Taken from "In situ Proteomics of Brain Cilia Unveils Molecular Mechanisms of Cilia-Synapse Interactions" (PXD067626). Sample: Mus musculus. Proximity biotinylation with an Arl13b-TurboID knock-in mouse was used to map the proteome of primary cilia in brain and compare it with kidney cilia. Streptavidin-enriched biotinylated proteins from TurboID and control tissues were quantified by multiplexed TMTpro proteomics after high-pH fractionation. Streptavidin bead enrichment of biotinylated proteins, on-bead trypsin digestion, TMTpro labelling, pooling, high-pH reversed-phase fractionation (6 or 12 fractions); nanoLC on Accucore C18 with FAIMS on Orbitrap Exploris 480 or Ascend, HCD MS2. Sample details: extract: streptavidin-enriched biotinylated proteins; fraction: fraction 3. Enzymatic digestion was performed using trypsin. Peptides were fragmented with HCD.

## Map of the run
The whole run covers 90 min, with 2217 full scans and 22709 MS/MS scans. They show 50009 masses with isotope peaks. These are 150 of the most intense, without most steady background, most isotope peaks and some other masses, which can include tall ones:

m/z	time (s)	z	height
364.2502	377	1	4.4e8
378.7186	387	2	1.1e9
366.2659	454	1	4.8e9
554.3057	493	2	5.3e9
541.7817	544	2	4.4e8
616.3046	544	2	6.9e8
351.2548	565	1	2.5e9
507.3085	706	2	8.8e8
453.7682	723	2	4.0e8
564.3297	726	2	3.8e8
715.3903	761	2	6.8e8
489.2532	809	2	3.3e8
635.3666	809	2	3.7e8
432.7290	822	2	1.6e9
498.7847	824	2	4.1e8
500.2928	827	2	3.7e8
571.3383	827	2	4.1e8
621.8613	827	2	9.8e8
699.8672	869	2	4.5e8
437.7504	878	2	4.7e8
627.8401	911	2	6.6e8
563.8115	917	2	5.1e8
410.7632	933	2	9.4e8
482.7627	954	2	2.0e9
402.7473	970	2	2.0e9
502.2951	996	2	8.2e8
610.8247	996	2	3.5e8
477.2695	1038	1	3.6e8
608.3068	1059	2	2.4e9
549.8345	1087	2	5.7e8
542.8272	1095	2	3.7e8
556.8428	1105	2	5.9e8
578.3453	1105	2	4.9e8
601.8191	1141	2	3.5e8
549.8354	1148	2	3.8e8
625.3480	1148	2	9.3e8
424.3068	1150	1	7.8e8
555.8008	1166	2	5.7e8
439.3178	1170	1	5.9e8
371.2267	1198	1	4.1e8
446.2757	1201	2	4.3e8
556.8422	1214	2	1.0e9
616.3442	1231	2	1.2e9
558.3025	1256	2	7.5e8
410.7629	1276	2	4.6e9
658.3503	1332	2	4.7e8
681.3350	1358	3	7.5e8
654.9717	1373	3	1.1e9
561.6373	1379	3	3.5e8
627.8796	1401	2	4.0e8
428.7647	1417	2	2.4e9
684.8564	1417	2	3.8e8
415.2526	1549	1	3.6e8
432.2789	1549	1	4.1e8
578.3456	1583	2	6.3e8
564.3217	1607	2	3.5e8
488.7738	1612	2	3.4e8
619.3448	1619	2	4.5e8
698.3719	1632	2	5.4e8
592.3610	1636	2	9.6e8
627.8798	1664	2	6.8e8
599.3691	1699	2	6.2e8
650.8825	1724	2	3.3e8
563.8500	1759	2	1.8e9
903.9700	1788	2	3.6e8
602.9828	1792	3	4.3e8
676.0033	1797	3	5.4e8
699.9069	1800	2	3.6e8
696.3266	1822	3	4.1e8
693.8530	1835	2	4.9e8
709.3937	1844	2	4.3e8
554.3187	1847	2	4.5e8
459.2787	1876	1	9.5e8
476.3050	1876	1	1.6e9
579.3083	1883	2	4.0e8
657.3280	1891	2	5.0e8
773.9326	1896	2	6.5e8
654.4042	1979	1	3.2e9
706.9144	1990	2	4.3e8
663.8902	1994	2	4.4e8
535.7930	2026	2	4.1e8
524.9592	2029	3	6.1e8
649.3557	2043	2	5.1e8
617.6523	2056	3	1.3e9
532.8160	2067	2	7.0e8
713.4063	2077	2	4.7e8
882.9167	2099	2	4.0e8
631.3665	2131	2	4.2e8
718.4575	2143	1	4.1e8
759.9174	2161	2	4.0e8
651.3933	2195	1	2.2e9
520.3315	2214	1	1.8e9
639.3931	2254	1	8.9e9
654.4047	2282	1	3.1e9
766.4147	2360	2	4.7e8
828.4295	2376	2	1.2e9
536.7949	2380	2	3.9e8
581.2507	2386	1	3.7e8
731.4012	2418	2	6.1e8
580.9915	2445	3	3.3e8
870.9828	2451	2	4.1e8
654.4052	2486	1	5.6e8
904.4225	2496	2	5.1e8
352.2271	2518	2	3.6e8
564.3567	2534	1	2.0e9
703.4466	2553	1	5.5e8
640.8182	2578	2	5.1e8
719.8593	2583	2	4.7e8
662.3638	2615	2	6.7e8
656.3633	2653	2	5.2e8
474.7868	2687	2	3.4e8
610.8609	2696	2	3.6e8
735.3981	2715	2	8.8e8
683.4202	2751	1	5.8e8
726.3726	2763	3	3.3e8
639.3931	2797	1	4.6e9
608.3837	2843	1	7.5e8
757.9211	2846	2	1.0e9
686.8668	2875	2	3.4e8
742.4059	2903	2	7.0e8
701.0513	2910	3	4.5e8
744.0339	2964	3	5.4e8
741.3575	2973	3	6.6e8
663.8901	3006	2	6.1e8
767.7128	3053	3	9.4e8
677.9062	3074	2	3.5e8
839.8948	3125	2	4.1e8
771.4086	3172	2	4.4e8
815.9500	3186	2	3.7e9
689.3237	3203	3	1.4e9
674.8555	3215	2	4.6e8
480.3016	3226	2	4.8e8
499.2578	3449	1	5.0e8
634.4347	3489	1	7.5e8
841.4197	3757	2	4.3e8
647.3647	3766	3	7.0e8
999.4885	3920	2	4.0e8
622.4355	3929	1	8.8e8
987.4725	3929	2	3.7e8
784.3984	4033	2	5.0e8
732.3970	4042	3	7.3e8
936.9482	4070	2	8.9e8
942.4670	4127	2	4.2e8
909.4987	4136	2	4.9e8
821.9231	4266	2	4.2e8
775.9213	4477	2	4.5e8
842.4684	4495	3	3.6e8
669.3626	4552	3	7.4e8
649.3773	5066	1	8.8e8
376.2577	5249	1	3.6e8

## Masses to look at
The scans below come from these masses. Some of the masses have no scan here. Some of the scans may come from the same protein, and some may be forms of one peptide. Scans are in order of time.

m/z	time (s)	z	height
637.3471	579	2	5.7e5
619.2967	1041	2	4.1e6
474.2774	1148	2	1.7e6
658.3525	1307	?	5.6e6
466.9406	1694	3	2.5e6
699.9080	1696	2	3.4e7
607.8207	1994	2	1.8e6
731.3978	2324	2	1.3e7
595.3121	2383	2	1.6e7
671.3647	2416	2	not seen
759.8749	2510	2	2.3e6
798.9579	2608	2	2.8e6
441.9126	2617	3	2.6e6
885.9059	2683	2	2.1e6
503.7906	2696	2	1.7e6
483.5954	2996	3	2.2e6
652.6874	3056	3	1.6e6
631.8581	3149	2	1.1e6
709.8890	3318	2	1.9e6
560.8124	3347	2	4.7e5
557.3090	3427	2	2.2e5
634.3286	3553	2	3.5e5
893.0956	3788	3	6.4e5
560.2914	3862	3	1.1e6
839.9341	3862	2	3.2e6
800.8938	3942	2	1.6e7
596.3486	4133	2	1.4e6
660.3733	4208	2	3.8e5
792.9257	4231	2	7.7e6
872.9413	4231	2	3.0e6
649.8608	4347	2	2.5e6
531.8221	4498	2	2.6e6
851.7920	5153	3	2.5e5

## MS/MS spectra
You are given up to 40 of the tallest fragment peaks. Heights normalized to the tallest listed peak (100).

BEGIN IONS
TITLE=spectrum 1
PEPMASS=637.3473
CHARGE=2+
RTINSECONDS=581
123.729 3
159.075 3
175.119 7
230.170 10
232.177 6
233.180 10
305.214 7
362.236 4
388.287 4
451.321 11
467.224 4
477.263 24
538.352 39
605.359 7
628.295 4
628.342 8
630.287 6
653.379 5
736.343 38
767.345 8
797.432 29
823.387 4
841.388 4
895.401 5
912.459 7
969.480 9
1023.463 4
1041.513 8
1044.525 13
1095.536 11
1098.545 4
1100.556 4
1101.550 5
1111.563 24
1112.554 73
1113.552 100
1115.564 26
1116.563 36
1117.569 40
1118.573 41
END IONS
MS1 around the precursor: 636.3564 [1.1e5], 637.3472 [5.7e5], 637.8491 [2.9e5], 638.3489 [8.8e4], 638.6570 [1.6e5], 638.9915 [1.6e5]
Peptide: [TMTpro]-GDGSDSK[TMTpro] (0.98)
Source protein: La-related protein 1 (Larp1, Q6ZQ58)
What each peak is: 451.321 = y1 +K[TMTpro], 538.352 = y2 +S, 653.379 = y3 +D, 797.432 = y5 +GS, 912.459 = y6 +D, 362.236 = b1 +[TMTpro]-G, 477.263 = b2 +D, 736.343 = b5 +GSD, 628.342 = precursor-H2O++, 305.214 = whole tag

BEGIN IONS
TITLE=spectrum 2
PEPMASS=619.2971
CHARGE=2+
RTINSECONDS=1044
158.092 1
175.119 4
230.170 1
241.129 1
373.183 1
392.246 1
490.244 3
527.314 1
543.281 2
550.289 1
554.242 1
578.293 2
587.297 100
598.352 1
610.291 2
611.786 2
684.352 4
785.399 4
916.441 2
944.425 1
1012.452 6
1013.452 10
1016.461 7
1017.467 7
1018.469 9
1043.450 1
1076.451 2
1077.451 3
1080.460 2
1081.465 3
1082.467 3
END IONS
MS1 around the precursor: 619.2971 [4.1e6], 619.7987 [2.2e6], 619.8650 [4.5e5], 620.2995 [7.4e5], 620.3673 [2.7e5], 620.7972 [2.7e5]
Peptide: [TMTpro]-SYETMM[Oxidation]R (0.85) or something else (0.15)
Source protein: Receptor expression-enhancing protein 2 (Reep2, Q8VCD6)
What each peak is: 175.119 = y1 +R, 554.242 = y4 +TMM[Oxidation], 392.246 = b1 +[TMTpro]-S, 684.352 = b3 +YE, 785.399 = b4 +T, 916.441 = b5 +M, 158.092 = y1-NH3, 490.244 = y4-CH4SO, 527.314 = a2, 587.297 = precursor-CH4SO++, 610.291 = precursor-H2O++

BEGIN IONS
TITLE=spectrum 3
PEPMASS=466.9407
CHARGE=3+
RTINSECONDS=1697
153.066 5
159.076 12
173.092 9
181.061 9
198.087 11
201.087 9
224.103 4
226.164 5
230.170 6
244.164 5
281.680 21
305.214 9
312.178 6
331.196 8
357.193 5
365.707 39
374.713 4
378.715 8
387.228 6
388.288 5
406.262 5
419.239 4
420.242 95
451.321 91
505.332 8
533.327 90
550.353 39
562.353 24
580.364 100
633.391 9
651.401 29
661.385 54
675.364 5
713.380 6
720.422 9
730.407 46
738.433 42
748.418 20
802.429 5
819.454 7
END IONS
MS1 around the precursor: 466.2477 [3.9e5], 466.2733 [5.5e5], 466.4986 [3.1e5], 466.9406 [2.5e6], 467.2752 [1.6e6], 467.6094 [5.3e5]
Peptide: [TMTpro]-DLQSAEK[TMTpro] (0.99)
Source protein: Synaptotagmin-1 (Syt1, P46096)
What each peak is: 451.321 = y1 +K[TMTpro], 226.164 = y1++, 580.364 = y2 +E, 651.401 = y3 +A, 738.433 = y4 +S, 420.242 = b1 +[TMTpro]-D, 533.327 = b2 +L, 661.385 = b3 +Q, 748.418 = b4 +S, 819.454 = b5 +A, 562.353 = y2-H2O, 281.680 = y2-H2O++, 720.422 = y4-H2O, 730.407 = b4-H2O, 802.429 = b5-NH3, 505.332 = a2, 633.391 = a3, 159.076 = SA internal, 173.092 = AE-CO internal, 201.087 = AE internal, 305.214 = whole tag

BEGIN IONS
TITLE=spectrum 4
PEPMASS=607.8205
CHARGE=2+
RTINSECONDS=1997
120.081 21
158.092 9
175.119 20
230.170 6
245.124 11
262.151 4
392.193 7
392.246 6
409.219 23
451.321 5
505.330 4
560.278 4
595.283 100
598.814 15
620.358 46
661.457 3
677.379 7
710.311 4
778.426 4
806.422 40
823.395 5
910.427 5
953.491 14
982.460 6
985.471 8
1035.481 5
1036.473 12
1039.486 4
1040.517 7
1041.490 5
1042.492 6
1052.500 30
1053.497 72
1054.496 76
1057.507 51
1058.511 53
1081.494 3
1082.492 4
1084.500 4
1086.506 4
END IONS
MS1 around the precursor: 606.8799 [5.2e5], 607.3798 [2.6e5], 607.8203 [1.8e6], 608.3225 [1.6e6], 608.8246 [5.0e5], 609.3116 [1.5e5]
Peptide: [TMTpro]-SLDGEFSR (0.99)
Source protein: Erythrocyte membrane protein band 4.1 like 1 (Epb41l1, E9PV14)
What each peak is: 175.119 = y1 +R, 262.151 = y2 +S, 409.219 = y3 +F, 595.283 = y5 +GE, 710.311 = y6 +D, 823.395 = y7 +L, 392.246 = b1 +[TMTpro]-S, 505.330 = b2 +L, 620.358 = b3 +D, 677.379 = b4 +G, 806.422 = b5 +E, 953.491 = b6 +F, 1040.517 = b7 +S, 158.092 = y1-NH3, 245.124 = y2-NH3, 392.193 = y3-NH3, 778.426 = a5, 598.814 = precursor-H2O++, 120.081 = imm F

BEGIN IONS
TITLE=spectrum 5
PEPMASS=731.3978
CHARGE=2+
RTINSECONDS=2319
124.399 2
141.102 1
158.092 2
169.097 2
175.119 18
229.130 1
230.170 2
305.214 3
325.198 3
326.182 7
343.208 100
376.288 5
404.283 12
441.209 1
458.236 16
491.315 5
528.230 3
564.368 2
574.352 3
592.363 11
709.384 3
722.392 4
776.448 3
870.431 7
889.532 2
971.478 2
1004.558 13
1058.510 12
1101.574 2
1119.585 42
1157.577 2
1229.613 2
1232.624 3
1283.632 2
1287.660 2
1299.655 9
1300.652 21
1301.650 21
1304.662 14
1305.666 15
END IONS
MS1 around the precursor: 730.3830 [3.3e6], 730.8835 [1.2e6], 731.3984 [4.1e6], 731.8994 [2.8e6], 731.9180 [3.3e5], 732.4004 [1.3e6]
Peptide: [TMTpro]-VSTPSLDDPAR (0.99)
Source protein: Phospholipid phosphatase-related protein type 3 (Plppr3, Q7TPB0)
What each peak is: 175.119 = y1 +R, 343.208 = y3 +PA, 458.236 = y4 +D, 870.431 = y8, 971.478 = y9 +T, 1058.510 = y10 +S, 404.283 = b1 +[TMTpro]-V, 491.315 = b2 +S, 592.363 = b3 +T, 776.448 = b5 +PS, 889.532 = b6 +L, 1004.558 = b7 +D, 1119.585 = b8 +D, 158.092 = y1-NH3, 229.130 = y2-NH3, 325.198 = y3-H2O, 326.182 = y3-NH3, 441.209 = y4-NH3, 574.352 = b3-H2O, 1101.574 = b8-H2O, 376.288 = a1, 564.368 = a3, 722.392 = precursor-H2O++, 141.102 = PA-CO internal, 169.097 = PA internal, 528.230 = PSLDD internal, 305.214 = whole tag

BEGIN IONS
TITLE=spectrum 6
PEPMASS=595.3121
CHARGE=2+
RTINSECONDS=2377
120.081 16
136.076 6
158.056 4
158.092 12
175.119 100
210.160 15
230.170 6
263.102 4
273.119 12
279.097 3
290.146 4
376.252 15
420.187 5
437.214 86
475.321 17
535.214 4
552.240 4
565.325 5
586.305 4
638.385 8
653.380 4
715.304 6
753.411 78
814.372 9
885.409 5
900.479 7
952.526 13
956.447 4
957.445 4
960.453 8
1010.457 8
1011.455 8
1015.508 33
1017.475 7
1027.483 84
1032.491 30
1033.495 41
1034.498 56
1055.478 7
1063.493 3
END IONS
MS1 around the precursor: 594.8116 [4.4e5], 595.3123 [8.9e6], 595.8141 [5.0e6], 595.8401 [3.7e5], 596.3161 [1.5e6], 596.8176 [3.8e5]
Peptide: [TMTpro]-AVYDFDR (0.99)
Source protein: Synaptotagmin-1 (Syt1, P46096) (or a close relative)
What each peak is: 175.119 = y1 +R, 290.146 = y2 +D, 437.214 = y3 +F, 552.240 = y4 +D, 715.304 = y5 +Y, 814.372 = y6 +V, 376.252 = b1 +[TMTpro]-A, 475.321 = b2 +V, 638.385 = b3 +Y, 753.411 = b4 +D, 900.479 = b5 +F, 1015.508 = b6 +D, 158.092 = y1-NH3, 273.119 = y2-NH3, 420.187 = y3-NH3, 535.214 = y4-NH3, 586.305 = precursor-H2O++, 263.102 = DF internal, 279.097 = YD internal, 120.081 = imm F, 136.076 = imm Y

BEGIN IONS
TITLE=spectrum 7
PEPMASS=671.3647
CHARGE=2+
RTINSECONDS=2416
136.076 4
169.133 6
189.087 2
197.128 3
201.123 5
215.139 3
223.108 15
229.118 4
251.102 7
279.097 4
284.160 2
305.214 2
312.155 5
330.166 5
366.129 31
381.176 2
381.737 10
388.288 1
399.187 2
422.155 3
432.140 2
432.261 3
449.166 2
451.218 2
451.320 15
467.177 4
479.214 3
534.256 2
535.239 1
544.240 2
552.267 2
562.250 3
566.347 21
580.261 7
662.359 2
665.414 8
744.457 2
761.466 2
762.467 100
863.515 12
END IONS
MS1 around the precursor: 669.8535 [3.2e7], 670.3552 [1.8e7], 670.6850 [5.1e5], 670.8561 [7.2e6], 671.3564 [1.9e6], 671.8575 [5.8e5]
Peptide: SYDLTPVDK[TMTpro] (0.99)
Source protein: Sec1 family domain-containing protein 1 (Scfd1, Q8BRF7)
What each peak is: 451.320 = y1 +K[TMTpro], 566.347 = y2 +D, 665.414 = y3 +V, 762.467 = y4 +P, 381.737 = y4++, 863.515 = y5 +T, 432.261 = y5++, 251.102 = b2 +SY, 366.129 = b3 +D, 479.214 = b4 +L, 580.261 = b5 +T, 744.457 = y4-H2O, 562.250 = b5-H2O, 223.108 = a2, 451.218 = a4, 552.267 = a5, 662.359 = precursor-H2O++, 169.133 = PV-CO internal, 197.128 = PV internal, 201.123 = DL-CO internal, 215.139 = LT internal, 229.118 = DL internal, 279.097 = YD internal, 312.155 = PVD internal, 330.166 = DLT internal, 136.076 = imm Y, 305.214 = whole tag

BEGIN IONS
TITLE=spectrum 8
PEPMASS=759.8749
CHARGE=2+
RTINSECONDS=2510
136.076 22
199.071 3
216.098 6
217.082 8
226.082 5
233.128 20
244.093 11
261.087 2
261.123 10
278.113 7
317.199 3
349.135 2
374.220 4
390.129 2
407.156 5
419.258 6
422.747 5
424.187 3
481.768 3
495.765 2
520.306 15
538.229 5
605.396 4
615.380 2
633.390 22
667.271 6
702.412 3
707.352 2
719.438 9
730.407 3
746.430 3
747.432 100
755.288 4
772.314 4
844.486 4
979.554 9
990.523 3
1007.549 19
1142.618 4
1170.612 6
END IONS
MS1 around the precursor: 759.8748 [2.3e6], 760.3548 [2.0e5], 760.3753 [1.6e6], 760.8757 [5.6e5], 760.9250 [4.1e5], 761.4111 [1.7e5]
Peptide: [TMTpro]-NTLNPYYNES (0.99)
Source protein: Synaptotagmin-1 (Syt1, P46096)
What each peak is: 349.135 = y3 +NES, 772.314 = y6 +PYY, 419.258 = b1 +[TMTpro]-N, 520.306 = b2 +T, 633.390 = b3 +L, 747.432 = b4 +N, 844.486 = b5 +P, 1007.549 = b6 +Y, 1170.612 = b7 +Y, 217.082 = y2-H2O, 755.288 = y6-NH3, 615.380 = b3-H2O, 730.407 = b4-NH3, 990.523 = b6-NH3, 605.396 = a3, 719.438 = a4, 979.554 = a6, 1142.618 = a7, 216.098 = NE-CO internal, 226.082 = NE-H2O internal, 233.128 = PY-CO internal, 244.093 = NE internal, 261.123 = PY internal, 278.113 = YN internal, 407.156 = YNE internal, 424.187 = PYY internal, 538.229 = NPYY internal, 667.271 = PYYNE internal, 136.076 = imm Y

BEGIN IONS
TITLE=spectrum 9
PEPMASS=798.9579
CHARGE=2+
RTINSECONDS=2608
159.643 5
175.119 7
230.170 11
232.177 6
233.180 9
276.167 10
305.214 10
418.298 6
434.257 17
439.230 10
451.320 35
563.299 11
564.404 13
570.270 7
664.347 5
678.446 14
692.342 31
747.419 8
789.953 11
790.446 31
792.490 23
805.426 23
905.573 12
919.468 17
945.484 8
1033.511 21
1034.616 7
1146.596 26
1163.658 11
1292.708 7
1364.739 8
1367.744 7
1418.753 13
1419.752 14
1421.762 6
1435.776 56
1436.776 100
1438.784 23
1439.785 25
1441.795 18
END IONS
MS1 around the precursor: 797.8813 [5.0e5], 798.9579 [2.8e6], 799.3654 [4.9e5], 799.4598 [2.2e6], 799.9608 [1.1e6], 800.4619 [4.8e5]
Peptide: [TMTpro]-EEEINNLK[TMTpro] (0.99)
Source protein: Rho-associated protein kinase 1 (Rock1, P70335)
What each peak is: 451.320 = y1 +K[TMTpro], 564.404 = y2 +L, 678.446 = y3 +N, 792.490 = y4 +N, 905.573 = y5 +I, 1034.616 = y6 +E, 1163.658 = y7 +E, 434.257 = b1 +[TMTpro]-E, 563.299 = b2 +E, 692.342 = b3 +E, 805.426 = b4 +I, 919.468 = b5 +N, 1033.511 = b6 +N, 1146.596 = b7 +L, 664.347 = a3, 789.953 = precursor-H2O++, 790.446 = precursor-NH3++, 305.214 = whole tag

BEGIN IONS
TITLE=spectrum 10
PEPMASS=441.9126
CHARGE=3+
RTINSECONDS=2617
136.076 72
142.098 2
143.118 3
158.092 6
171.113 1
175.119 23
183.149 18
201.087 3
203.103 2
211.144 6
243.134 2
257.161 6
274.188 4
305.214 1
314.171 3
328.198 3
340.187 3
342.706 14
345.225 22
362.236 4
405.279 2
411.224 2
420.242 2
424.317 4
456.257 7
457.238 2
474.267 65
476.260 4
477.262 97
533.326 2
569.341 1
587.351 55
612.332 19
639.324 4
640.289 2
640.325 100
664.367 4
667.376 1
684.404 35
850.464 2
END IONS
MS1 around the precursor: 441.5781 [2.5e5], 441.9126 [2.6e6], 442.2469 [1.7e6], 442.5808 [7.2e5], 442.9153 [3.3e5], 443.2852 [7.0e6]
Peptide: [TMTpro]-GDYPLEAVR (0.99)
Source protein: Pyruvate kinase PKM (Pkm, P52480)
What each peak is: 175.119 = y1 +R, 274.188 = y2 +V, 345.225 = y3 +A, 474.267 = y4 +E, 587.351 = y5 +L, 684.404 = y6 +P, 342.706 = y6++, 362.236 = b1 +[TMTpro]-G, 477.262 = b2 +D, 640.325 = b3 +Y, 850.464 = b5 +PL, 158.092 = y1-NH3, 257.161 = y2-NH3, 328.198 = y3-NH3, 456.257 = y4-H2O, 457.238 = y4-NH3, 569.341 = y5-H2O, 667.376 = y6-NH3, 612.332 = a3, 143.118 = AV-CO internal, 171.113 = AV internal, 183.149 = PL-CO internal, 201.087 = EA internal, 211.144 = PL internal, 243.134 = LE internal, 314.171 = LEA internal, 340.187 = PLE internal, 411.224 = PLEA internal, 136.076 = imm Y, 305.214 = whole tag

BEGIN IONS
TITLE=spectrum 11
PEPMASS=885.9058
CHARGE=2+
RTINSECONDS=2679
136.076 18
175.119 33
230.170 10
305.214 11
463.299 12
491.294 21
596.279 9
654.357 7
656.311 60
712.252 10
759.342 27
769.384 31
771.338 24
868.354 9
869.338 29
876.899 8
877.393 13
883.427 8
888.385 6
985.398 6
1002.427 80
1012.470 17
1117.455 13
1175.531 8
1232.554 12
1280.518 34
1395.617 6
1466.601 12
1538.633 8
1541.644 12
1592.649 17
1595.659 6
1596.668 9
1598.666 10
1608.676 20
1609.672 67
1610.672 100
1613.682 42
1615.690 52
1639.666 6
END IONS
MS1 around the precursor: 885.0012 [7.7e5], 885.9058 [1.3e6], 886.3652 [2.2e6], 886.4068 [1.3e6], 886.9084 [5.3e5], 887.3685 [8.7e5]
Peptide: [TMTpro]-WYDNEYGYSNR (0.99)
Source protein: Glyceraldehyde-3-phosphate dehydrogenase (Gapdh, P16858) (or a close relative)
What each peak is: 175.119 = y1 +R, 596.279 = y5, 759.342 = y6 +Y, 888.385 = y7 +E, 1002.427 = y8 +N, 1117.455 = y9 +D, 1280.518 = y10 +Y, 491.294 = b1 +[TMTpro]-W, 654.357 = b2 +Y, 769.384 = b3 +D, 883.427 = b4 +N, 1012.470 = b5 +E, 1175.531 = b6 +Y, 1232.554 = b7 +G, 1395.617 = b8 +Y, 985.398 = y8-NH3, 463.299 = a1, 876.899 = precursor-H2O++, 877.393 = precursor-NH3++, 136.076 = imm Y, 305.214 = whole tag

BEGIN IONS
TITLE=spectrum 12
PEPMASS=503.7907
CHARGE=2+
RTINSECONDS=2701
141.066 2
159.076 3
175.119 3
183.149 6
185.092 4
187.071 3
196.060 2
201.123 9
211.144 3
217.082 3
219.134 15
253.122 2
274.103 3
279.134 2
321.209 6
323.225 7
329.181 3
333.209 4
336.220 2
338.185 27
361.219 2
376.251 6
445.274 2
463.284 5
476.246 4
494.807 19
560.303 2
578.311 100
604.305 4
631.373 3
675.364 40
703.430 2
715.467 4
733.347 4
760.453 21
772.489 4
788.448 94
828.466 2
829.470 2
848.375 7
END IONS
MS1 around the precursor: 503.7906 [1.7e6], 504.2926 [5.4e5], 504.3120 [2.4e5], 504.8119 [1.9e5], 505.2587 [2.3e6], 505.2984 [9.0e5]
Peptide: [TMTpro]-ASDPLLS (0.95)
Source protein: Phosphatidylinositol 5-phosphate 4-kinase type-2 alpha (Pip4k2a, O70172) (or a close relative)
What each peak is: 219.134 = y2 +LS, 376.251 = b1 +[TMTpro]-A, 463.284 = b2 +S, 578.311 = b3 +D, 675.364 = b4 +P, 788.448 = b5 +L, 201.123 = y2-H2O, 445.274 = b2-H2O, 560.303 = b3-H2O, 760.453 = a5, 183.149 = PL-CO internal, 211.144 = PL internal

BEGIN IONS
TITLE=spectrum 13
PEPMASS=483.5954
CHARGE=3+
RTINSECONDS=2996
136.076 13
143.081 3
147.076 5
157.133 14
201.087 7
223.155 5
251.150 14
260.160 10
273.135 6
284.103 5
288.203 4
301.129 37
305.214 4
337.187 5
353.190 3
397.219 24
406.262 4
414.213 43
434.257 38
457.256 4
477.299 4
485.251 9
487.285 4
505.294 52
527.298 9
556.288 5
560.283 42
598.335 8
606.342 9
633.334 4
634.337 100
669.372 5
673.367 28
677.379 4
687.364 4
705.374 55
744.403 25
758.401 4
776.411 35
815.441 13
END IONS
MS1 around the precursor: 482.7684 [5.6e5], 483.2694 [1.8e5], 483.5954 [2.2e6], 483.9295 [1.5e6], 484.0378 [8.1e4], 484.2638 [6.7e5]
Peptide: [TMTpro]-EAEAAIYHLQ (0.99)
Source protein: Pyruvate kinase PKM (Pkm, P52480)
What each peak is: 147.076 = y1 +Q, 260.160 = y2 +L, 397.219 = y3 +H, 560.283 = y4 +Y, 673.367 = y5 +I, 337.187 = y5++, 744.403 = y6 +A, 815.441 = y7 +A, 434.257 = b1 +[TMTpro]-E, 505.294 = b2 +A, 634.337 = b3 +E, 705.374 = b4 +A, 776.411 = b5 +A, 487.285 = b2-H2O, 687.364 = b4-H2O, 758.401 = b5-H2O, 406.262 = a1, 477.299 = a2, 606.342 = a3, 677.379 = a4, 143.081 = AA internal, 201.087 = AE internal, 223.155 = HL-CO internal, 251.150 = HL internal, 273.135 = YH-CO internal, 301.129 = YH internal, 414.213 = IYH internal, 485.251 = AIYH internal, 527.298 = IYHL internal, 136.076 = imm Y, 305.214 = whole tag

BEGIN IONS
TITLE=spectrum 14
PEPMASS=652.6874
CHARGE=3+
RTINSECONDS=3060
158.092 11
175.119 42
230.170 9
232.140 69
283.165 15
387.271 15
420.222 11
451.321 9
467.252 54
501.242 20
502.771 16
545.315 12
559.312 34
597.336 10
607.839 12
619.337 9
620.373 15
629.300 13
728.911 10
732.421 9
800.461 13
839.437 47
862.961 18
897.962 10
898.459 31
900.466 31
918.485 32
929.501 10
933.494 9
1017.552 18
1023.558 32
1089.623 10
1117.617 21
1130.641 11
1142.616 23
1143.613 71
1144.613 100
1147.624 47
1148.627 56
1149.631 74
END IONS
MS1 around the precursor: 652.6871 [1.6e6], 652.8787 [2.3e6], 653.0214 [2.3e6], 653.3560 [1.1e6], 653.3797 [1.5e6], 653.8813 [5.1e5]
Peptide: [TMTpro]-IRDEDALPLQGPDGR (0.99)
Source protein: Receptor expression-enhancing protein 2 (Reep2, Q8VCD6)
What each peak is: 175.119 = y1 +R, 232.140 = y2 +G, 501.242 = y5 +GPD, 629.300 = y6 +Q, 839.437 = y8 +PL, 420.222 = y8++, 1023.558 = y10 +AL, 933.494 = b5, 467.252 = b5++, 502.771 = b6++ +A, 1117.617 = b7 +L, 559.312 = b7++, 607.839 = b8++ +P, 862.961 = b13++, 158.092 = y1-NH3, 800.461 = b4-H2O, 1089.623 = a7

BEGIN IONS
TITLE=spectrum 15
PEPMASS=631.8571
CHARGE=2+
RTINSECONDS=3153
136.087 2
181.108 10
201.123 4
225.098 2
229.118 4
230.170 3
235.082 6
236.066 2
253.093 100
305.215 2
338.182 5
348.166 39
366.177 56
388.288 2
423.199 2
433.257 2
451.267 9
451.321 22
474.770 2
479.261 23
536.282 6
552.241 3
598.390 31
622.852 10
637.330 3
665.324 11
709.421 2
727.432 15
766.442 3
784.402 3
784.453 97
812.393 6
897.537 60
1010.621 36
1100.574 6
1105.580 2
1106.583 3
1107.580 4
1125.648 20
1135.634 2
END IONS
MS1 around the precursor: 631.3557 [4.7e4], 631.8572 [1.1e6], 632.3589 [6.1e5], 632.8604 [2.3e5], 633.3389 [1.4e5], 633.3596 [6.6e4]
Peptide: HDIIGEFK[TMTpro] (0.99)
Source protein: Synaptotagmin-1 (Syt1, P46096)
What each peak is: 451.321 = y1 +K[TMTpro], 598.390 = y2 +F, 727.432 = y3 +E, 784.453 = y4 +G, 897.537 = y5 +I, 1010.621 = y6 +I, 1125.648 = y7 +D, 253.093 = b2 +HD, 366.177 = b3 +I, 479.261 = b4 +I, 536.282 = b5 +G, 665.324 = b6 +E, 812.393 = b7 +F, 709.421 = y3-H2O, 766.442 = y4-H2O, 235.082 = b2-H2O, 348.166 = b3-H2O, 225.098 = a2, 338.182 = a3, 451.267 = a4, 637.330 = a6, 784.402 = a7, 622.852 = precursor-H2O++, 201.123 = DI-CO internal, 229.118 = DI internal, 305.215 = whole tag

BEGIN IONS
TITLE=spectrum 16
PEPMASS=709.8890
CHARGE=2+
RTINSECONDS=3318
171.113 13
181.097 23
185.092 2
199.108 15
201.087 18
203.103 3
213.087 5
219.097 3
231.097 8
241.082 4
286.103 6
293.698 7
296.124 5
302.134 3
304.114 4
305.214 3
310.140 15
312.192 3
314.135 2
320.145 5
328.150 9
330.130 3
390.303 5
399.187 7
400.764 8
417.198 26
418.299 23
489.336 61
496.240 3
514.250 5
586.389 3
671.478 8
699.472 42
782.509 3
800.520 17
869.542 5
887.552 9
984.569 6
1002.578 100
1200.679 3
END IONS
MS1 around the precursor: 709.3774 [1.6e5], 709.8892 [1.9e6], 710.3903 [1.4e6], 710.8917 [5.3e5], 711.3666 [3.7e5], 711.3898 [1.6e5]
Peptide: [TMTpro]-LAPITSDPTEA (0.99)
Source protein: Pyruvate kinase PKM (Pkm, P52480)
What each peak is: 219.097 = y2 +EA, 320.145 = y3 +T, 417.198 = y4 +P, 418.299 = b1 +[TMTpro]-L, 489.336 = b2 +A, 586.389 = b3 +P, 699.472 = b4 +I, 800.520 = b5 +T, 887.552 = b6 +S, 1002.578 = b7 +D, 1200.679 = b9 +PT, 201.087 = y2-H2O, 302.134 = y3-H2O, 399.187 = y4-H2O, 782.509 = b5-H2O, 869.542 = b6-H2O, 984.569 = b7-H2O, 390.303 = a1, 671.478 = a4, 171.113 = PT-CO internal, 181.097 = PT-H2O internal, 185.092 = DP-CO internal, 199.108 = PT internal, 203.103 = TE-CO internal, 213.087 = DP internal, 231.097 = TE internal, 286.103 = TSD-H2O internal, 296.124 = DPT-H2O internal, 304.114 = TSD internal, 310.140 = PTE-H2O internal, 312.192 = PIT internal, 314.135 = DPT internal, 328.150 = PTE internal, 514.250 = PITSD internal, 305.214 = whole tag

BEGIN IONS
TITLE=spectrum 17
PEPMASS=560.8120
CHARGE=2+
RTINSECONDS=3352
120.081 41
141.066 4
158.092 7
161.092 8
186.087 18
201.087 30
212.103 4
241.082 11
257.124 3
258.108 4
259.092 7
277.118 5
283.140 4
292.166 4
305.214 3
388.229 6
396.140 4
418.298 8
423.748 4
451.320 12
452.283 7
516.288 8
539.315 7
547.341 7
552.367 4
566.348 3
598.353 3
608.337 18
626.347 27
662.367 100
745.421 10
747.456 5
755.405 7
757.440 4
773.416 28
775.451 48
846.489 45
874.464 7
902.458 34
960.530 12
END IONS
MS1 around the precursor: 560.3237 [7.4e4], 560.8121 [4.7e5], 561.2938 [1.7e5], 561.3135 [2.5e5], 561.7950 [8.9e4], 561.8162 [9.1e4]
Peptide: [TMTpro]-LEDIANAA (0.99)
Source protein: Sec1 family domain-containing protein 1 (Scfd1, Q8BRF7)
What each peak is: 161.092 = y2 +AA, 418.298 = b1 +[TMTpro]-L, 547.341 = b2 +E, 662.367 = b3 +D, 775.451 = b4 +I, 846.489 = b5 +A, 960.530 = b6 +N, 257.124 = y3-H2O, 258.108 = y3-NH3, 757.440 = b4-H2O, 747.456 = a4, 158.092 = AN-CO internal, 186.087 = AN internal, 305.214 = whole tag

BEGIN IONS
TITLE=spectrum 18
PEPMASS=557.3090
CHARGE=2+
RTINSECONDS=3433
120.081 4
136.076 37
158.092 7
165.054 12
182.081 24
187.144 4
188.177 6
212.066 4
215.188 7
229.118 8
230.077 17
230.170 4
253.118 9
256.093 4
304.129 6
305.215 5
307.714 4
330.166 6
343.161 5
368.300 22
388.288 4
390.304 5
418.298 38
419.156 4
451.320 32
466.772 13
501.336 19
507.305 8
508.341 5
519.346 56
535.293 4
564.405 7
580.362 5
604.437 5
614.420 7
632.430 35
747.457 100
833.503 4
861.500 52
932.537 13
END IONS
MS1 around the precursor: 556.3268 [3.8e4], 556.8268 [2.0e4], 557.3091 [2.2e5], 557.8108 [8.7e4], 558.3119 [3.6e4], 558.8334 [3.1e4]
Peptide: [TMTpro]-ITLDNAY (0.99)
Source protein: Pyruvate kinase PKM (Pkm, P52480)
What each peak is: 182.081 = y1 +Y, 253.118 = y2 +A, 418.298 = b1 +[TMTpro]-I, 519.346 = b2 +T, 632.430 = b3 +L, 747.457 = b4 +D, 861.500 = b5 +N, 932.537 = b6 +A, 501.336 = b2-H2O, 614.420 = b3-H2O, 390.304 = a1, 604.437 = a3, 833.503 = a5, 229.118 = LD internal, 230.077 = DN internal, 330.166 = TLD internal, 343.161 = LDN internal, 136.076 = imm Y, 305.215 = whole tag

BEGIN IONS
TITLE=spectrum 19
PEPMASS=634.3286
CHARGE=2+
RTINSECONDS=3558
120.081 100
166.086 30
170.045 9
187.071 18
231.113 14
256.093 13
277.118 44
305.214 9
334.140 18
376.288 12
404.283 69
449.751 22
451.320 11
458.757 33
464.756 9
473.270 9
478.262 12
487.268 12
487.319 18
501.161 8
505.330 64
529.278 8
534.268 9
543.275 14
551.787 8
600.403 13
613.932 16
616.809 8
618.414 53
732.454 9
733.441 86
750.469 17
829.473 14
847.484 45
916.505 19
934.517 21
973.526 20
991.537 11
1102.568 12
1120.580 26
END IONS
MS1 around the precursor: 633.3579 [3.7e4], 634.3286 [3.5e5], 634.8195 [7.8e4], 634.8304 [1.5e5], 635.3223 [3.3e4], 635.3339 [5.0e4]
Peptide: [TMTpro]-VTLDNS[Dehydrated]GEF (0.50) or [TMTpro]-VTLDNSGE[Dehydrated]F (0.35) or something else (0.15)
The site of the modification is ambiguous.
Source protein: Endonuclease domain-containing 1 protein (Endod1, Q8C522)
What each peak is, assuming the first: 166.086 = y1 +F, 404.283 = b1 +[TMTpro]-V, 505.330 = b2 +T, 618.414 = b3 +L, 733.441 = b4 +D, 847.484 = b5 +N, 916.505 = b6 +S[Dehydrated], 973.526 = b7 +G, 1102.568 = b8 +E, 277.118 = y2-H2O, 334.140 = y3-H2O, 487.319 = b2-H2O, 600.403 = b3-H2O, 829.473 = b5-H2O, 376.288 = a1, 187.071 = GE internal, 256.093 = S[Dehydrated]GE internal, 120.081 = imm F, 305.214 = whole tag

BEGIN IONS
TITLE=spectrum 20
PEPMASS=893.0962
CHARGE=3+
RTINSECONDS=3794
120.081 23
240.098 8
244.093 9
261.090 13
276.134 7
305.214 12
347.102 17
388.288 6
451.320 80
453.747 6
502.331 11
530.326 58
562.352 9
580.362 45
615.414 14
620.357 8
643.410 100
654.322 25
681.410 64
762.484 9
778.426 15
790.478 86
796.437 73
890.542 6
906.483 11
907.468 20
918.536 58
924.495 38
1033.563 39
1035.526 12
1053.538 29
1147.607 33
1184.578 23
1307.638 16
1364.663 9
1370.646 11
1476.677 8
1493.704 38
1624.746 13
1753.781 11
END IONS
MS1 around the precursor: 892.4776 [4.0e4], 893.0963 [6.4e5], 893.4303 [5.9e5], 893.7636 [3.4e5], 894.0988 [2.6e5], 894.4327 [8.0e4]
Peptide: [TMTpro]-PQLFQDNC[Carbamidomethyl]GEMEQDTEK[TMTpro] (0.99)
Source protein: Endonuclease domain-containing 1 protein (Endod1, Q8C522)
What each peak is: 451.320 = y1 +K[TMTpro], 580.362 = y2 +E, 681.410 = y3 +T, 796.437 = y4 +D, 924.495 = y5 +Q, 1053.538 = y6 +E, 1184.578 = y7 +M, 1370.646 = y9 +GE, 530.326 = b2 +[TMTpro]-PQ, 643.410 = b3 +L, 790.478 = b4 +F, 918.536 = b5 +Q, 1033.563 = b6 +D, 1147.607 = b7 +N, 1307.638 = b8 +C[Carbamidomethyl], 1364.663 = b9 +G, 1493.704 = b10 +E, 1624.746 = b11 +M, 1753.781 = b12 +E, 562.352 = y2-H2O, 778.426 = y4-H2O, 906.483 = y5-H2O, 907.468 = y5-NH3, 453.747 = y5-H2O++, 1035.526 = y6-H2O, 1476.677 = b10-NH3, 502.331 = a2, 615.414 = a3, 762.484 = a4, 890.542 = a5, 244.093 = QD internal, 261.090 = EM internal, 276.134 = FQ internal, 347.102 = C[Carbamidomethyl]GE internal, 120.081 = imm F, 305.214 = whole tag

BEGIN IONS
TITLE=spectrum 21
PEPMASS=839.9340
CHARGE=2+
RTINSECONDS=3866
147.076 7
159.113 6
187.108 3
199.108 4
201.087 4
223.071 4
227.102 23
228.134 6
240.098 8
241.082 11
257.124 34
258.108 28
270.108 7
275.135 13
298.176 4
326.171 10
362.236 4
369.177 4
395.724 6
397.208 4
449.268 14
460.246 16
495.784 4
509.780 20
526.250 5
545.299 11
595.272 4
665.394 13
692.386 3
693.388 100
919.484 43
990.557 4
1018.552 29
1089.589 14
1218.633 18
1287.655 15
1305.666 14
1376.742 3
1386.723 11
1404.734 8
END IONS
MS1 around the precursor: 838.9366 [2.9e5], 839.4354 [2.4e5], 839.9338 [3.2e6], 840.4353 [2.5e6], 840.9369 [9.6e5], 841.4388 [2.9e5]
Peptide: [TMTpro]-GSPFPEVAESVQQ (0.99)
Source protein: Sec1 family domain-containing protein 1 (Scfd1, Q8BRF7)
What each peak is: 147.076 = y1 +Q, 275.135 = y2 +Q, 362.236 = b1 +[TMTpro]-G, 449.268 = b2 +S, 693.388 = b4 +PF, 919.484 = b6 +PE, 1018.552 = b7 +V, 1089.589 = b8 +A, 1218.633 = b9 +E, 1305.666 = b10 +S, 1404.734 = b11 +V, 257.124 = y2-H2O, 258.108 = y2-NH3, 1287.655 = b10-H2O, 1386.723 = b11-H2O, 665.394 = a4, 990.557 = a7, 1376.742 = a11, 159.113 = SV-CO internal, 187.108 = SV internal, 199.108 = PE-CO internal, 201.087 = AE internal, 227.102 = PE internal, 228.134 = VQ internal, 326.171 = PEV internal, 397.208 = PEVA internal, 526.250 = PEVAE internal

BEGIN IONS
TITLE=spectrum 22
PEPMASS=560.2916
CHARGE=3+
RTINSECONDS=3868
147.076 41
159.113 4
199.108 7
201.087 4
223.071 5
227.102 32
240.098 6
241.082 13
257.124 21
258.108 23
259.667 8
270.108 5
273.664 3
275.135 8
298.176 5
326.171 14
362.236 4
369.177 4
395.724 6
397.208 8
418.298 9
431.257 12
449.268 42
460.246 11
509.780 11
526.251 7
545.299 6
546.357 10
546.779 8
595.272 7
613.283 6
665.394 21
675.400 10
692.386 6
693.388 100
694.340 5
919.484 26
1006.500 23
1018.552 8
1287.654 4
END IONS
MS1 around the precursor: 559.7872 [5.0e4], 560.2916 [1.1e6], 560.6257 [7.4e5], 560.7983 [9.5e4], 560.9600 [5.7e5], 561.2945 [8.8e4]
The same neutral mass as scan 21, in a different charge state and at about the same time. Shared peaks include that scan's b1, b2, b4, b6, b7, y1 and y2.
Peptide: [TMTpro]-GSPFPEVAESVQQ (0.99)
Source protein: Sec1 family domain-containing protein 1 (Scfd1, Q8BRF7)
What each peak is: 147.076 = y1 +Q, 275.135 = y2 +Q, 362.236 = b1 +[TMTpro]-G, 449.268 = b2 +S, 693.388 = b4 +PF, 919.484 = b6 +PE, 1018.552 = b7 +V, 257.124 = y2-H2O, 258.108 = y2-NH3, 431.257 = b2-H2O, 1287.654 = b10-H2O, 665.394 = a4, 199.108 = PE-CO internal, 201.087 = AE internal, 227.102 = PE internal, 326.171 = PEV internal, 397.208 = PEVA internal, 526.251 = PEVAE internal, 613.283 = PEVAES internal

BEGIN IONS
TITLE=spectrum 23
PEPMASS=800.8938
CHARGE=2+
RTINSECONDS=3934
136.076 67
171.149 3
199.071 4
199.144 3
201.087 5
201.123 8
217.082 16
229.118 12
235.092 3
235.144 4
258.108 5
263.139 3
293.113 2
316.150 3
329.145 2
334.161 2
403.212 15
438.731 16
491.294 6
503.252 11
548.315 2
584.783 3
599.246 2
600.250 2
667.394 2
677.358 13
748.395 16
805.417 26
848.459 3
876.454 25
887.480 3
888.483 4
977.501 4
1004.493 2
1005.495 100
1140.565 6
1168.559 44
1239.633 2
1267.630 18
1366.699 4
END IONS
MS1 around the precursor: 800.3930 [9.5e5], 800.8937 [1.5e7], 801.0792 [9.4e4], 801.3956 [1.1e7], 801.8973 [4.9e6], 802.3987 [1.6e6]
Peptide: [TMTpro]-WGEAGAEYVVES (0.99)
Source protein: Glyceraldehyde-3-phosphate dehydrogenase (Gapdh, P16858)
What each peak is: 235.092 = y2 +ES, 334.161 = y3 +V, 491.294 = b1 +[TMTpro]-W, 548.315 = b2 +G, 677.358 = b3 +E, 748.395 = b4 +A, 805.417 = b5 +G, 876.454 = b6 +A, 1005.495 = b7 +E, 1168.559 = b8 +Y, 1267.630 = b9 +V, 1366.699 = b10 +V, 217.082 = y2-H2O, 316.150 = y3-H2O, 848.459 = a6, 977.501 = a7, 1140.565 = a8, 1239.633 = a9, 171.149 = VV-CO internal, 199.144 = VV internal, 201.087 = EA internal, 201.123 = VE-CO internal, 229.118 = VE internal, 235.144 = YV-CO internal, 258.108 = GEA internal, 263.139 = YV internal, 293.113 = EY internal, 329.145 = EAGA internal, 136.076 = imm Y

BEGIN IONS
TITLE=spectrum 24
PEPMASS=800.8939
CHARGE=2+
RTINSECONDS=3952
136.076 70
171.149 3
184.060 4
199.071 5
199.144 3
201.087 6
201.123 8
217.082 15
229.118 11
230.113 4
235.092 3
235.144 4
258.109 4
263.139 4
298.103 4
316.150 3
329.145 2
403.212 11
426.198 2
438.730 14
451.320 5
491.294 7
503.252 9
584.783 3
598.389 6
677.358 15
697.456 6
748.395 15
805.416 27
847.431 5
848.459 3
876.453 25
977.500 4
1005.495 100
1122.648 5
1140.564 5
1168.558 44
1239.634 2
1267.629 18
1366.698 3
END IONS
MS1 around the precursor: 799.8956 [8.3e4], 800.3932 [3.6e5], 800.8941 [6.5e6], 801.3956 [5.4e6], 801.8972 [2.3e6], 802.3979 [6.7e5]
The same precursor as scan 23 and at about the same time. Shared peaks include scan 23's b4, b5, b6, b7, b8, b9, b10 and y2.
Peptide: [TMTpro]-WGEAGAEYVVES (0.99)
Source protein: Glyceraldehyde-3-phosphate dehydrogenase (Gapdh, P16858)
What each peak is: 235.092 = y2 +ES, 491.294 = b1 +[TMTpro]-W, 677.358 = b3 +GE, 748.395 = b4 +A, 805.416 = b5 +G, 876.453 = b6 +A, 1005.495 = b7 +E, 1168.558 = b8 +Y, 1267.629 = b9 +V, 1366.698 = b10 +V, 217.082 = y2-H2O, 316.150 = y3-H2O, 848.459 = a6, 977.500 = a7, 1140.564 = a8, 1239.634 = a9, 171.149 = VV-CO internal, 199.144 = VV internal, 201.087 = EA internal, 201.123 = VE-CO internal, 229.118 = VE internal, 235.144 = YV-CO internal, 258.109 = GEA internal, 263.139 = YV internal, 329.145 = EAGA internal, 136.076 = imm Y

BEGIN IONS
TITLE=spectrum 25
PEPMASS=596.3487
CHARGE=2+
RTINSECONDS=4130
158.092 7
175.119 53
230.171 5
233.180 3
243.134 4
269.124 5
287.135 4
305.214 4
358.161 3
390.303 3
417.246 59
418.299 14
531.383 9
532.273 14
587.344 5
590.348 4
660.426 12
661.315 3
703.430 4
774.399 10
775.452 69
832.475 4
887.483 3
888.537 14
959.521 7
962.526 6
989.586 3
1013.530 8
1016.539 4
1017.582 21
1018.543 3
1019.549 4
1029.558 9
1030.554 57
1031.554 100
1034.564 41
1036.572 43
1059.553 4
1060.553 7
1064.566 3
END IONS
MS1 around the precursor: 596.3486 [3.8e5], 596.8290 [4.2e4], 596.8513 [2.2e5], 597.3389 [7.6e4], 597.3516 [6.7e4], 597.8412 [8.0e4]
Peptide: [TMTpro]-LLEDLER (0.99)
Source protein: Exonuclease 3'-5' domain-containing protein 2 (Exd2, Q8VEG4) (or a close relative)
What each peak is: 175.119 = y1 +R, 417.246 = y3 +LE, 532.273 = y4 +D, 661.315 = y5 +E, 774.399 = y6 +L, 418.299 = b1 +[TMTpro]-L, 531.383 = b2 +L, 660.426 = b3 +E, 775.452 = b4 +D, 888.537 = b5 +L, 1017.582 = b6 +E, 158.092 = y1-NH3, 287.135 = y2-NH3, 390.303 = a1, 989.586 = a6, 587.344 = precursor-H2O++, 243.134 = LE internal, 358.161 = LED internal, 305.214 = whole tag

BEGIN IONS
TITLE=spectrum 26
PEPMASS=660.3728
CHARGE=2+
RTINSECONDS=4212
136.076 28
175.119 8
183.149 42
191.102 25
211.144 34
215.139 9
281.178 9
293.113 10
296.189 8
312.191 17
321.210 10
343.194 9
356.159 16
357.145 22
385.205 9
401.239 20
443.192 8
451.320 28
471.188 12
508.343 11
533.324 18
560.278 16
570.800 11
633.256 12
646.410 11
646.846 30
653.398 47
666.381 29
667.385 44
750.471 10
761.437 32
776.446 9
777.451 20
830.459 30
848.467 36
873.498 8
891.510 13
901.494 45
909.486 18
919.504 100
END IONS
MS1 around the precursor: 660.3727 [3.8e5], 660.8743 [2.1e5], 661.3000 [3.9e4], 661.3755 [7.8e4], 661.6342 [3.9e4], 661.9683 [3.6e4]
Peptide: [TMTpro]-LDIDSAPITA (0.99)
Source protein: Pyruvate kinase PKM (Pkm, P52480)
What each peak is: 191.102 = y2 +TA, 401.239 = y4 +PI, 533.324 = b2 +[TMTpro]-LD, 646.410 = b3 +I, 761.437 = b4 +D, 848.467 = b5 +S, 919.504 = b6 +A, 830.459 = b5-H2O, 901.494 = b6-H2O, 891.510 = a6, 312.191 = PIT internal

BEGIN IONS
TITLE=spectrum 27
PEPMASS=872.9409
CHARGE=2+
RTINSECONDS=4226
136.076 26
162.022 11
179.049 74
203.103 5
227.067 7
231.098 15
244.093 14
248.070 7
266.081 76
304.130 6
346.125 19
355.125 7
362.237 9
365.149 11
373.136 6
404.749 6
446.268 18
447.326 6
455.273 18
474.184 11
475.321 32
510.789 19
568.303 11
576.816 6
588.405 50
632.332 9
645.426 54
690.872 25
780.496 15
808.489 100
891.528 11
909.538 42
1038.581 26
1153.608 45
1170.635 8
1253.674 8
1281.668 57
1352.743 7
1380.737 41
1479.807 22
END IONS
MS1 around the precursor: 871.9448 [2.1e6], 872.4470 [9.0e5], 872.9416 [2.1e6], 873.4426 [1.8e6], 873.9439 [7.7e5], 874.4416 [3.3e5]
Peptide: [TMTpro]-GILGYTEDQVVSC[Carbamidomethyl] (0.99)
Source protein: Glyceraldehyde-3-phosphate dehydrogenase (Gapdh, P16858)
What each peak is: 179.049 = y1 +C[Carbamidomethyl], 266.081 = y2 +S, 365.149 = y3 +V, 362.237 = b1 +[TMTpro]-G, 475.321 = b2 +I, 588.405 = b3 +L, 645.426 = b4 +G, 808.489 = b5 +Y, 909.538 = b6 +T, 1038.581 = b7 +E, 1153.608 = b8 +D, 1281.668 = b9 +Q, 1380.737 = b10 +V, 1479.807 = b11 +V, 248.070 = y2-H2O, 891.528 = b6-H2O, 447.326 = a2, 780.496 = a5, 1253.674 = a9, 1352.743 = a10, 203.103 = TE-CO internal, 231.098 = TE internal, 244.093 = DQ internal, 346.125 = TED internal, 355.125 = EDQ-H2O internal, 373.136 = EDQ internal, 474.184 = TEDQ internal, 136.076 = imm Y

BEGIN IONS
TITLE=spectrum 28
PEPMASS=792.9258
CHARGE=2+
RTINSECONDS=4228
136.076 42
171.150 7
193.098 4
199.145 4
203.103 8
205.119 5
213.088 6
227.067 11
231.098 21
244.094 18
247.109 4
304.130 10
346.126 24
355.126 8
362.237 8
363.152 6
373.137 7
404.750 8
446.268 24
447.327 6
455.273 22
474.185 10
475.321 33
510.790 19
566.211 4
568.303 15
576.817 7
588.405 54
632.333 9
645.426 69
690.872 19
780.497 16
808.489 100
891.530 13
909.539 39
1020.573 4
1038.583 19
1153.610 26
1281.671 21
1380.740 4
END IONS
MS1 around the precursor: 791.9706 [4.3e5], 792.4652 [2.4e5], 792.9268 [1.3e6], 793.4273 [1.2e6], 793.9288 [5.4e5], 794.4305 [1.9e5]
Against scan 27, this peptide measures about 160.03 Da lighter. The peaks in common include scan 27's b3, b4, b5, b6, b7, b8, b9 and b10. Moved by the same mass: scan 27's y3 to 205.119 (y2 here).
Peptide: [TMTpro]-GILGYTEDQVVS (0.99)
Source protein: Glyceraldehyde-3-phosphate dehydrogenase (Gapdh, P16858)
What each peak is: 205.119 = y2 +VS, 362.237 = b1 +[TMTpro]-G, 475.321 = b2 +I, 588.405 = b3 +L, 645.426 = b4 +G, 808.489 = b5 +Y, 909.539 = b6 +T, 1038.583 = b7 +E, 1153.610 = b8 +D, 1281.671 = b9 +Q, 1380.740 = b10 +V, 891.530 = b6-H2O, 1020.573 = b7-H2O, 447.327 = a2, 780.497 = a5, 171.150 = VV-CO internal, 199.145 = VV internal, 203.103 = TE-CO internal, 213.088 = TE-H2O internal, 231.098 = TE internal, 244.094 = DQ internal, 346.126 = TED internal, 355.126 = EDQ-H2O internal, 373.137 = EDQ internal, 474.185 = TEDQ internal, 136.076 = imm Y

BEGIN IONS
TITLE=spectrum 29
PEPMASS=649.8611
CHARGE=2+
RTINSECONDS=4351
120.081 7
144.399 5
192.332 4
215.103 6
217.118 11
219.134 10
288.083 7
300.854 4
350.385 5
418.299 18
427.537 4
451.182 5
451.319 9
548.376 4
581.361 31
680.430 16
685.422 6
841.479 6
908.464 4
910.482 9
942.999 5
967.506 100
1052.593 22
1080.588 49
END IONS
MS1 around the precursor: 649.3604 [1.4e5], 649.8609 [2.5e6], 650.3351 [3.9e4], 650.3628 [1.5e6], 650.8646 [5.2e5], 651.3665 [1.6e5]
Peptide: [TMTpro]-IYVDDGLIS (0.99)
Source protein: Pyruvate kinase PKM (Pkm, P52480)
What each peak is: 219.134 = y2 +IS, 418.299 = b1 +[TMTpro]-I, 581.361 = b2 +Y, 680.430 = b3 +V, 910.482 = b5 +DD, 967.506 = b6 +G, 1080.588 = b7 +L, 1052.593 = a7, 215.103 = VD internal, 288.083 = DDG internal

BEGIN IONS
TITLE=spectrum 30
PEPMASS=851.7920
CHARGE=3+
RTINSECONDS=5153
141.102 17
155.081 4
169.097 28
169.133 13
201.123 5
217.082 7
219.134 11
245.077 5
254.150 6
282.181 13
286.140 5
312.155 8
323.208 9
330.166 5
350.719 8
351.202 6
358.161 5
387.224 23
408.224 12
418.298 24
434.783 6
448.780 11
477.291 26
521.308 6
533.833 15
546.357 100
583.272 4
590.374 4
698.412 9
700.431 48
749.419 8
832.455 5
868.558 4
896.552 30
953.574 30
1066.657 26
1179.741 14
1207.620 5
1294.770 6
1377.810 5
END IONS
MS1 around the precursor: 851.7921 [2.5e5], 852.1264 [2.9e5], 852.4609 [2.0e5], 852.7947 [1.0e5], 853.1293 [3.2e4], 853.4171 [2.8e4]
Peptide: [TMTpro]-LQPGPVGLLDTIEDLGDEPALS (0.90)
Source protein: Receptor expression-enhancing protein 2 (Reep2, Q8VCD6)
What each peak is: 219.134 = y2 +LS, 387.224 = y4 +PA, 418.298 = b1 +[TMTpro]-L, 546.357 = b2 +Q, 700.431 = b4 +PG, 896.552 = b6 +PV, 953.574 = b7 +G, 1066.657 = b8 +L, 1179.741 = b9 +L, 1294.770 = b10 +D, 201.123 = y2-H2O, 1377.810 = b11-H2O, 868.558 = a6, 141.102 = PA-CO internal, 155.081 = PG internal, 169.097 = PA internal, 217.082 = DT internal, 245.077 = ED internal, 254.150 = GPV internal, 282.181 = PAL internal, 286.140 = DLG internal, 312.155 = LDT-H2O internal, 330.166 = LDT internal, 351.202 = PGPV internal, 358.161 = IED internal, 408.224 = PGPVG internal, 521.308 = PGPVGL internal

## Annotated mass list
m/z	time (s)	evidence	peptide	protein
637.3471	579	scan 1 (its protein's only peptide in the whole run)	[TMTpro]-GDGSDSK[TMTpro]	Larp1 (rests on one peptide)
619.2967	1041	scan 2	[TMTpro]-SYETMM[Oxidation]R	Reep2
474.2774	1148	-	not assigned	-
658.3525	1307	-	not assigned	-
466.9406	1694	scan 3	[TMTpro]-DLQSAEK[TMTpro]	Syt1
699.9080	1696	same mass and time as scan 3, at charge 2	[TMTpro]-DLQSAEK[TMTpro]	Syt1
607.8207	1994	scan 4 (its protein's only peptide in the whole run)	[TMTpro]-SLDGEFSR	Epb41l1 (rests on one peptide)
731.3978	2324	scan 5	[TMTpro]-VSTPSLDDPAR	Plppr3
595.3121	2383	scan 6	[TMTpro]-AVYDFDR	Syt1 (or a close relative)
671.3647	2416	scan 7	SYDLTPVDK[TMTpro]	Scfd1
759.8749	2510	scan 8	[TMTpro]-NTLNPYYNES	Syt1
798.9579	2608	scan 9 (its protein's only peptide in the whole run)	[TMTpro]-EEEINNLK[TMTpro]	Rock1 (rests on one peptide)
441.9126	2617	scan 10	[TMTpro]-GDYPLEAVR	Pkm
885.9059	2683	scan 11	[TMTpro]-WYDNEYGYSNR	Gapdh (or a close relative)
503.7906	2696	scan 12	[TMTpro]-ASDPLLS	Pip4k2a (or a close relative)
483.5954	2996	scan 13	[TMTpro]-EAEAAIYHLQ	Pkm
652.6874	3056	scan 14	[TMTpro]-IRDEDALPLQGPDGR	Reep2
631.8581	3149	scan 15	HDIIGEFK[TMTpro]	Syt1
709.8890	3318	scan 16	[TMTpro]-LAPITSDPTEA	Pkm
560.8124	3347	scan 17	[TMTpro]-LEDIANAA	Scfd1
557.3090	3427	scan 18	[TMTpro]-ITLDNAY	Pkm
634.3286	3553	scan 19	[TMTpro]-VTLDNS[Dehydrated]GEF (site uncertain)	Endod1
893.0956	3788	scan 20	[TMTpro]-PQLFQDNC[Carbamidomethyl]GEMEQDTEK[TMTpro]	Endod1
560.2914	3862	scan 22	[TMTpro]-GSPFPEVAESVQQ	Scfd1
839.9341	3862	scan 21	[TMTpro]-GSPFPEVAESVQQ	Scfd1
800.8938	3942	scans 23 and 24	[TMTpro]-WGEAGAEYVVES	Gapdh
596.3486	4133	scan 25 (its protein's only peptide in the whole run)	[TMTpro]-LLEDLER	Exd2 (or a close relative) (rests on one peptide)
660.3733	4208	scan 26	[TMTpro]-LDIDSAPITA	Pkm
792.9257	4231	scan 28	[TMTpro]-GILGYTEDQVVS	Gapdh
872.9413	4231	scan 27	[TMTpro]-GILGYTEDQVVSC[Carbamidomethyl]	Gapdh
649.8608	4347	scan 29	[TMTpro]-IYVDDGLIS	Pkm
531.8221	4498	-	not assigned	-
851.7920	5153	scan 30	[TMTpro]-LQPGPVGLLDTIEDLGDEPALS	Reep2

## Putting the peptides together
- Scans 2, 14 and 30: 3 peptides of Receptor expression-enhancing protein 2 (Reep2, Q8VCD6). These scans cover residues 114-120 and 159-195 of its 254 residues.
- Scans 3, 6, 8 and 15: 4 peptides of Synaptotagmin-1 (Syt1, P46096). These scans cover residues 227-233, 237-244, 261-267 and 333-342 of its 421 residues. 1 of the peptides could also come from a close relative.
- Scans 7, 17, 21 and 22: 3 peptides of Sec1 family domain-containing protein 1 (Scfd1, Q8BRF7). These scans cover residues 124-131, 313-321 and 328-340 of its 639 residues.
- Scans 10, 13, 16, 18, 26 and 29: 6 peptides of Pyruvate kinase PKM (Pkm, P52480). These scans cover residues 33-42, 142-148, 174-182, 368-376, 384-393 and 401-411 of its 531 residues.
- Scans 11, 23, 24, 27 and 28: 4 peptides of Glyceraldehyde-3-phosphate dehydrogenase (Gapdh, P16858). These scans cover residues 85-96, 270-282 and 311-321 of its 333 residues. 1 of the peptides could also come from a close relative.
- Scans 19 and 20: 2 peptides of Endonuclease domain-containing 1 protein (Endod1, Q8C522). These scans cover residues 262-278 and 493-501 of its 501 residues.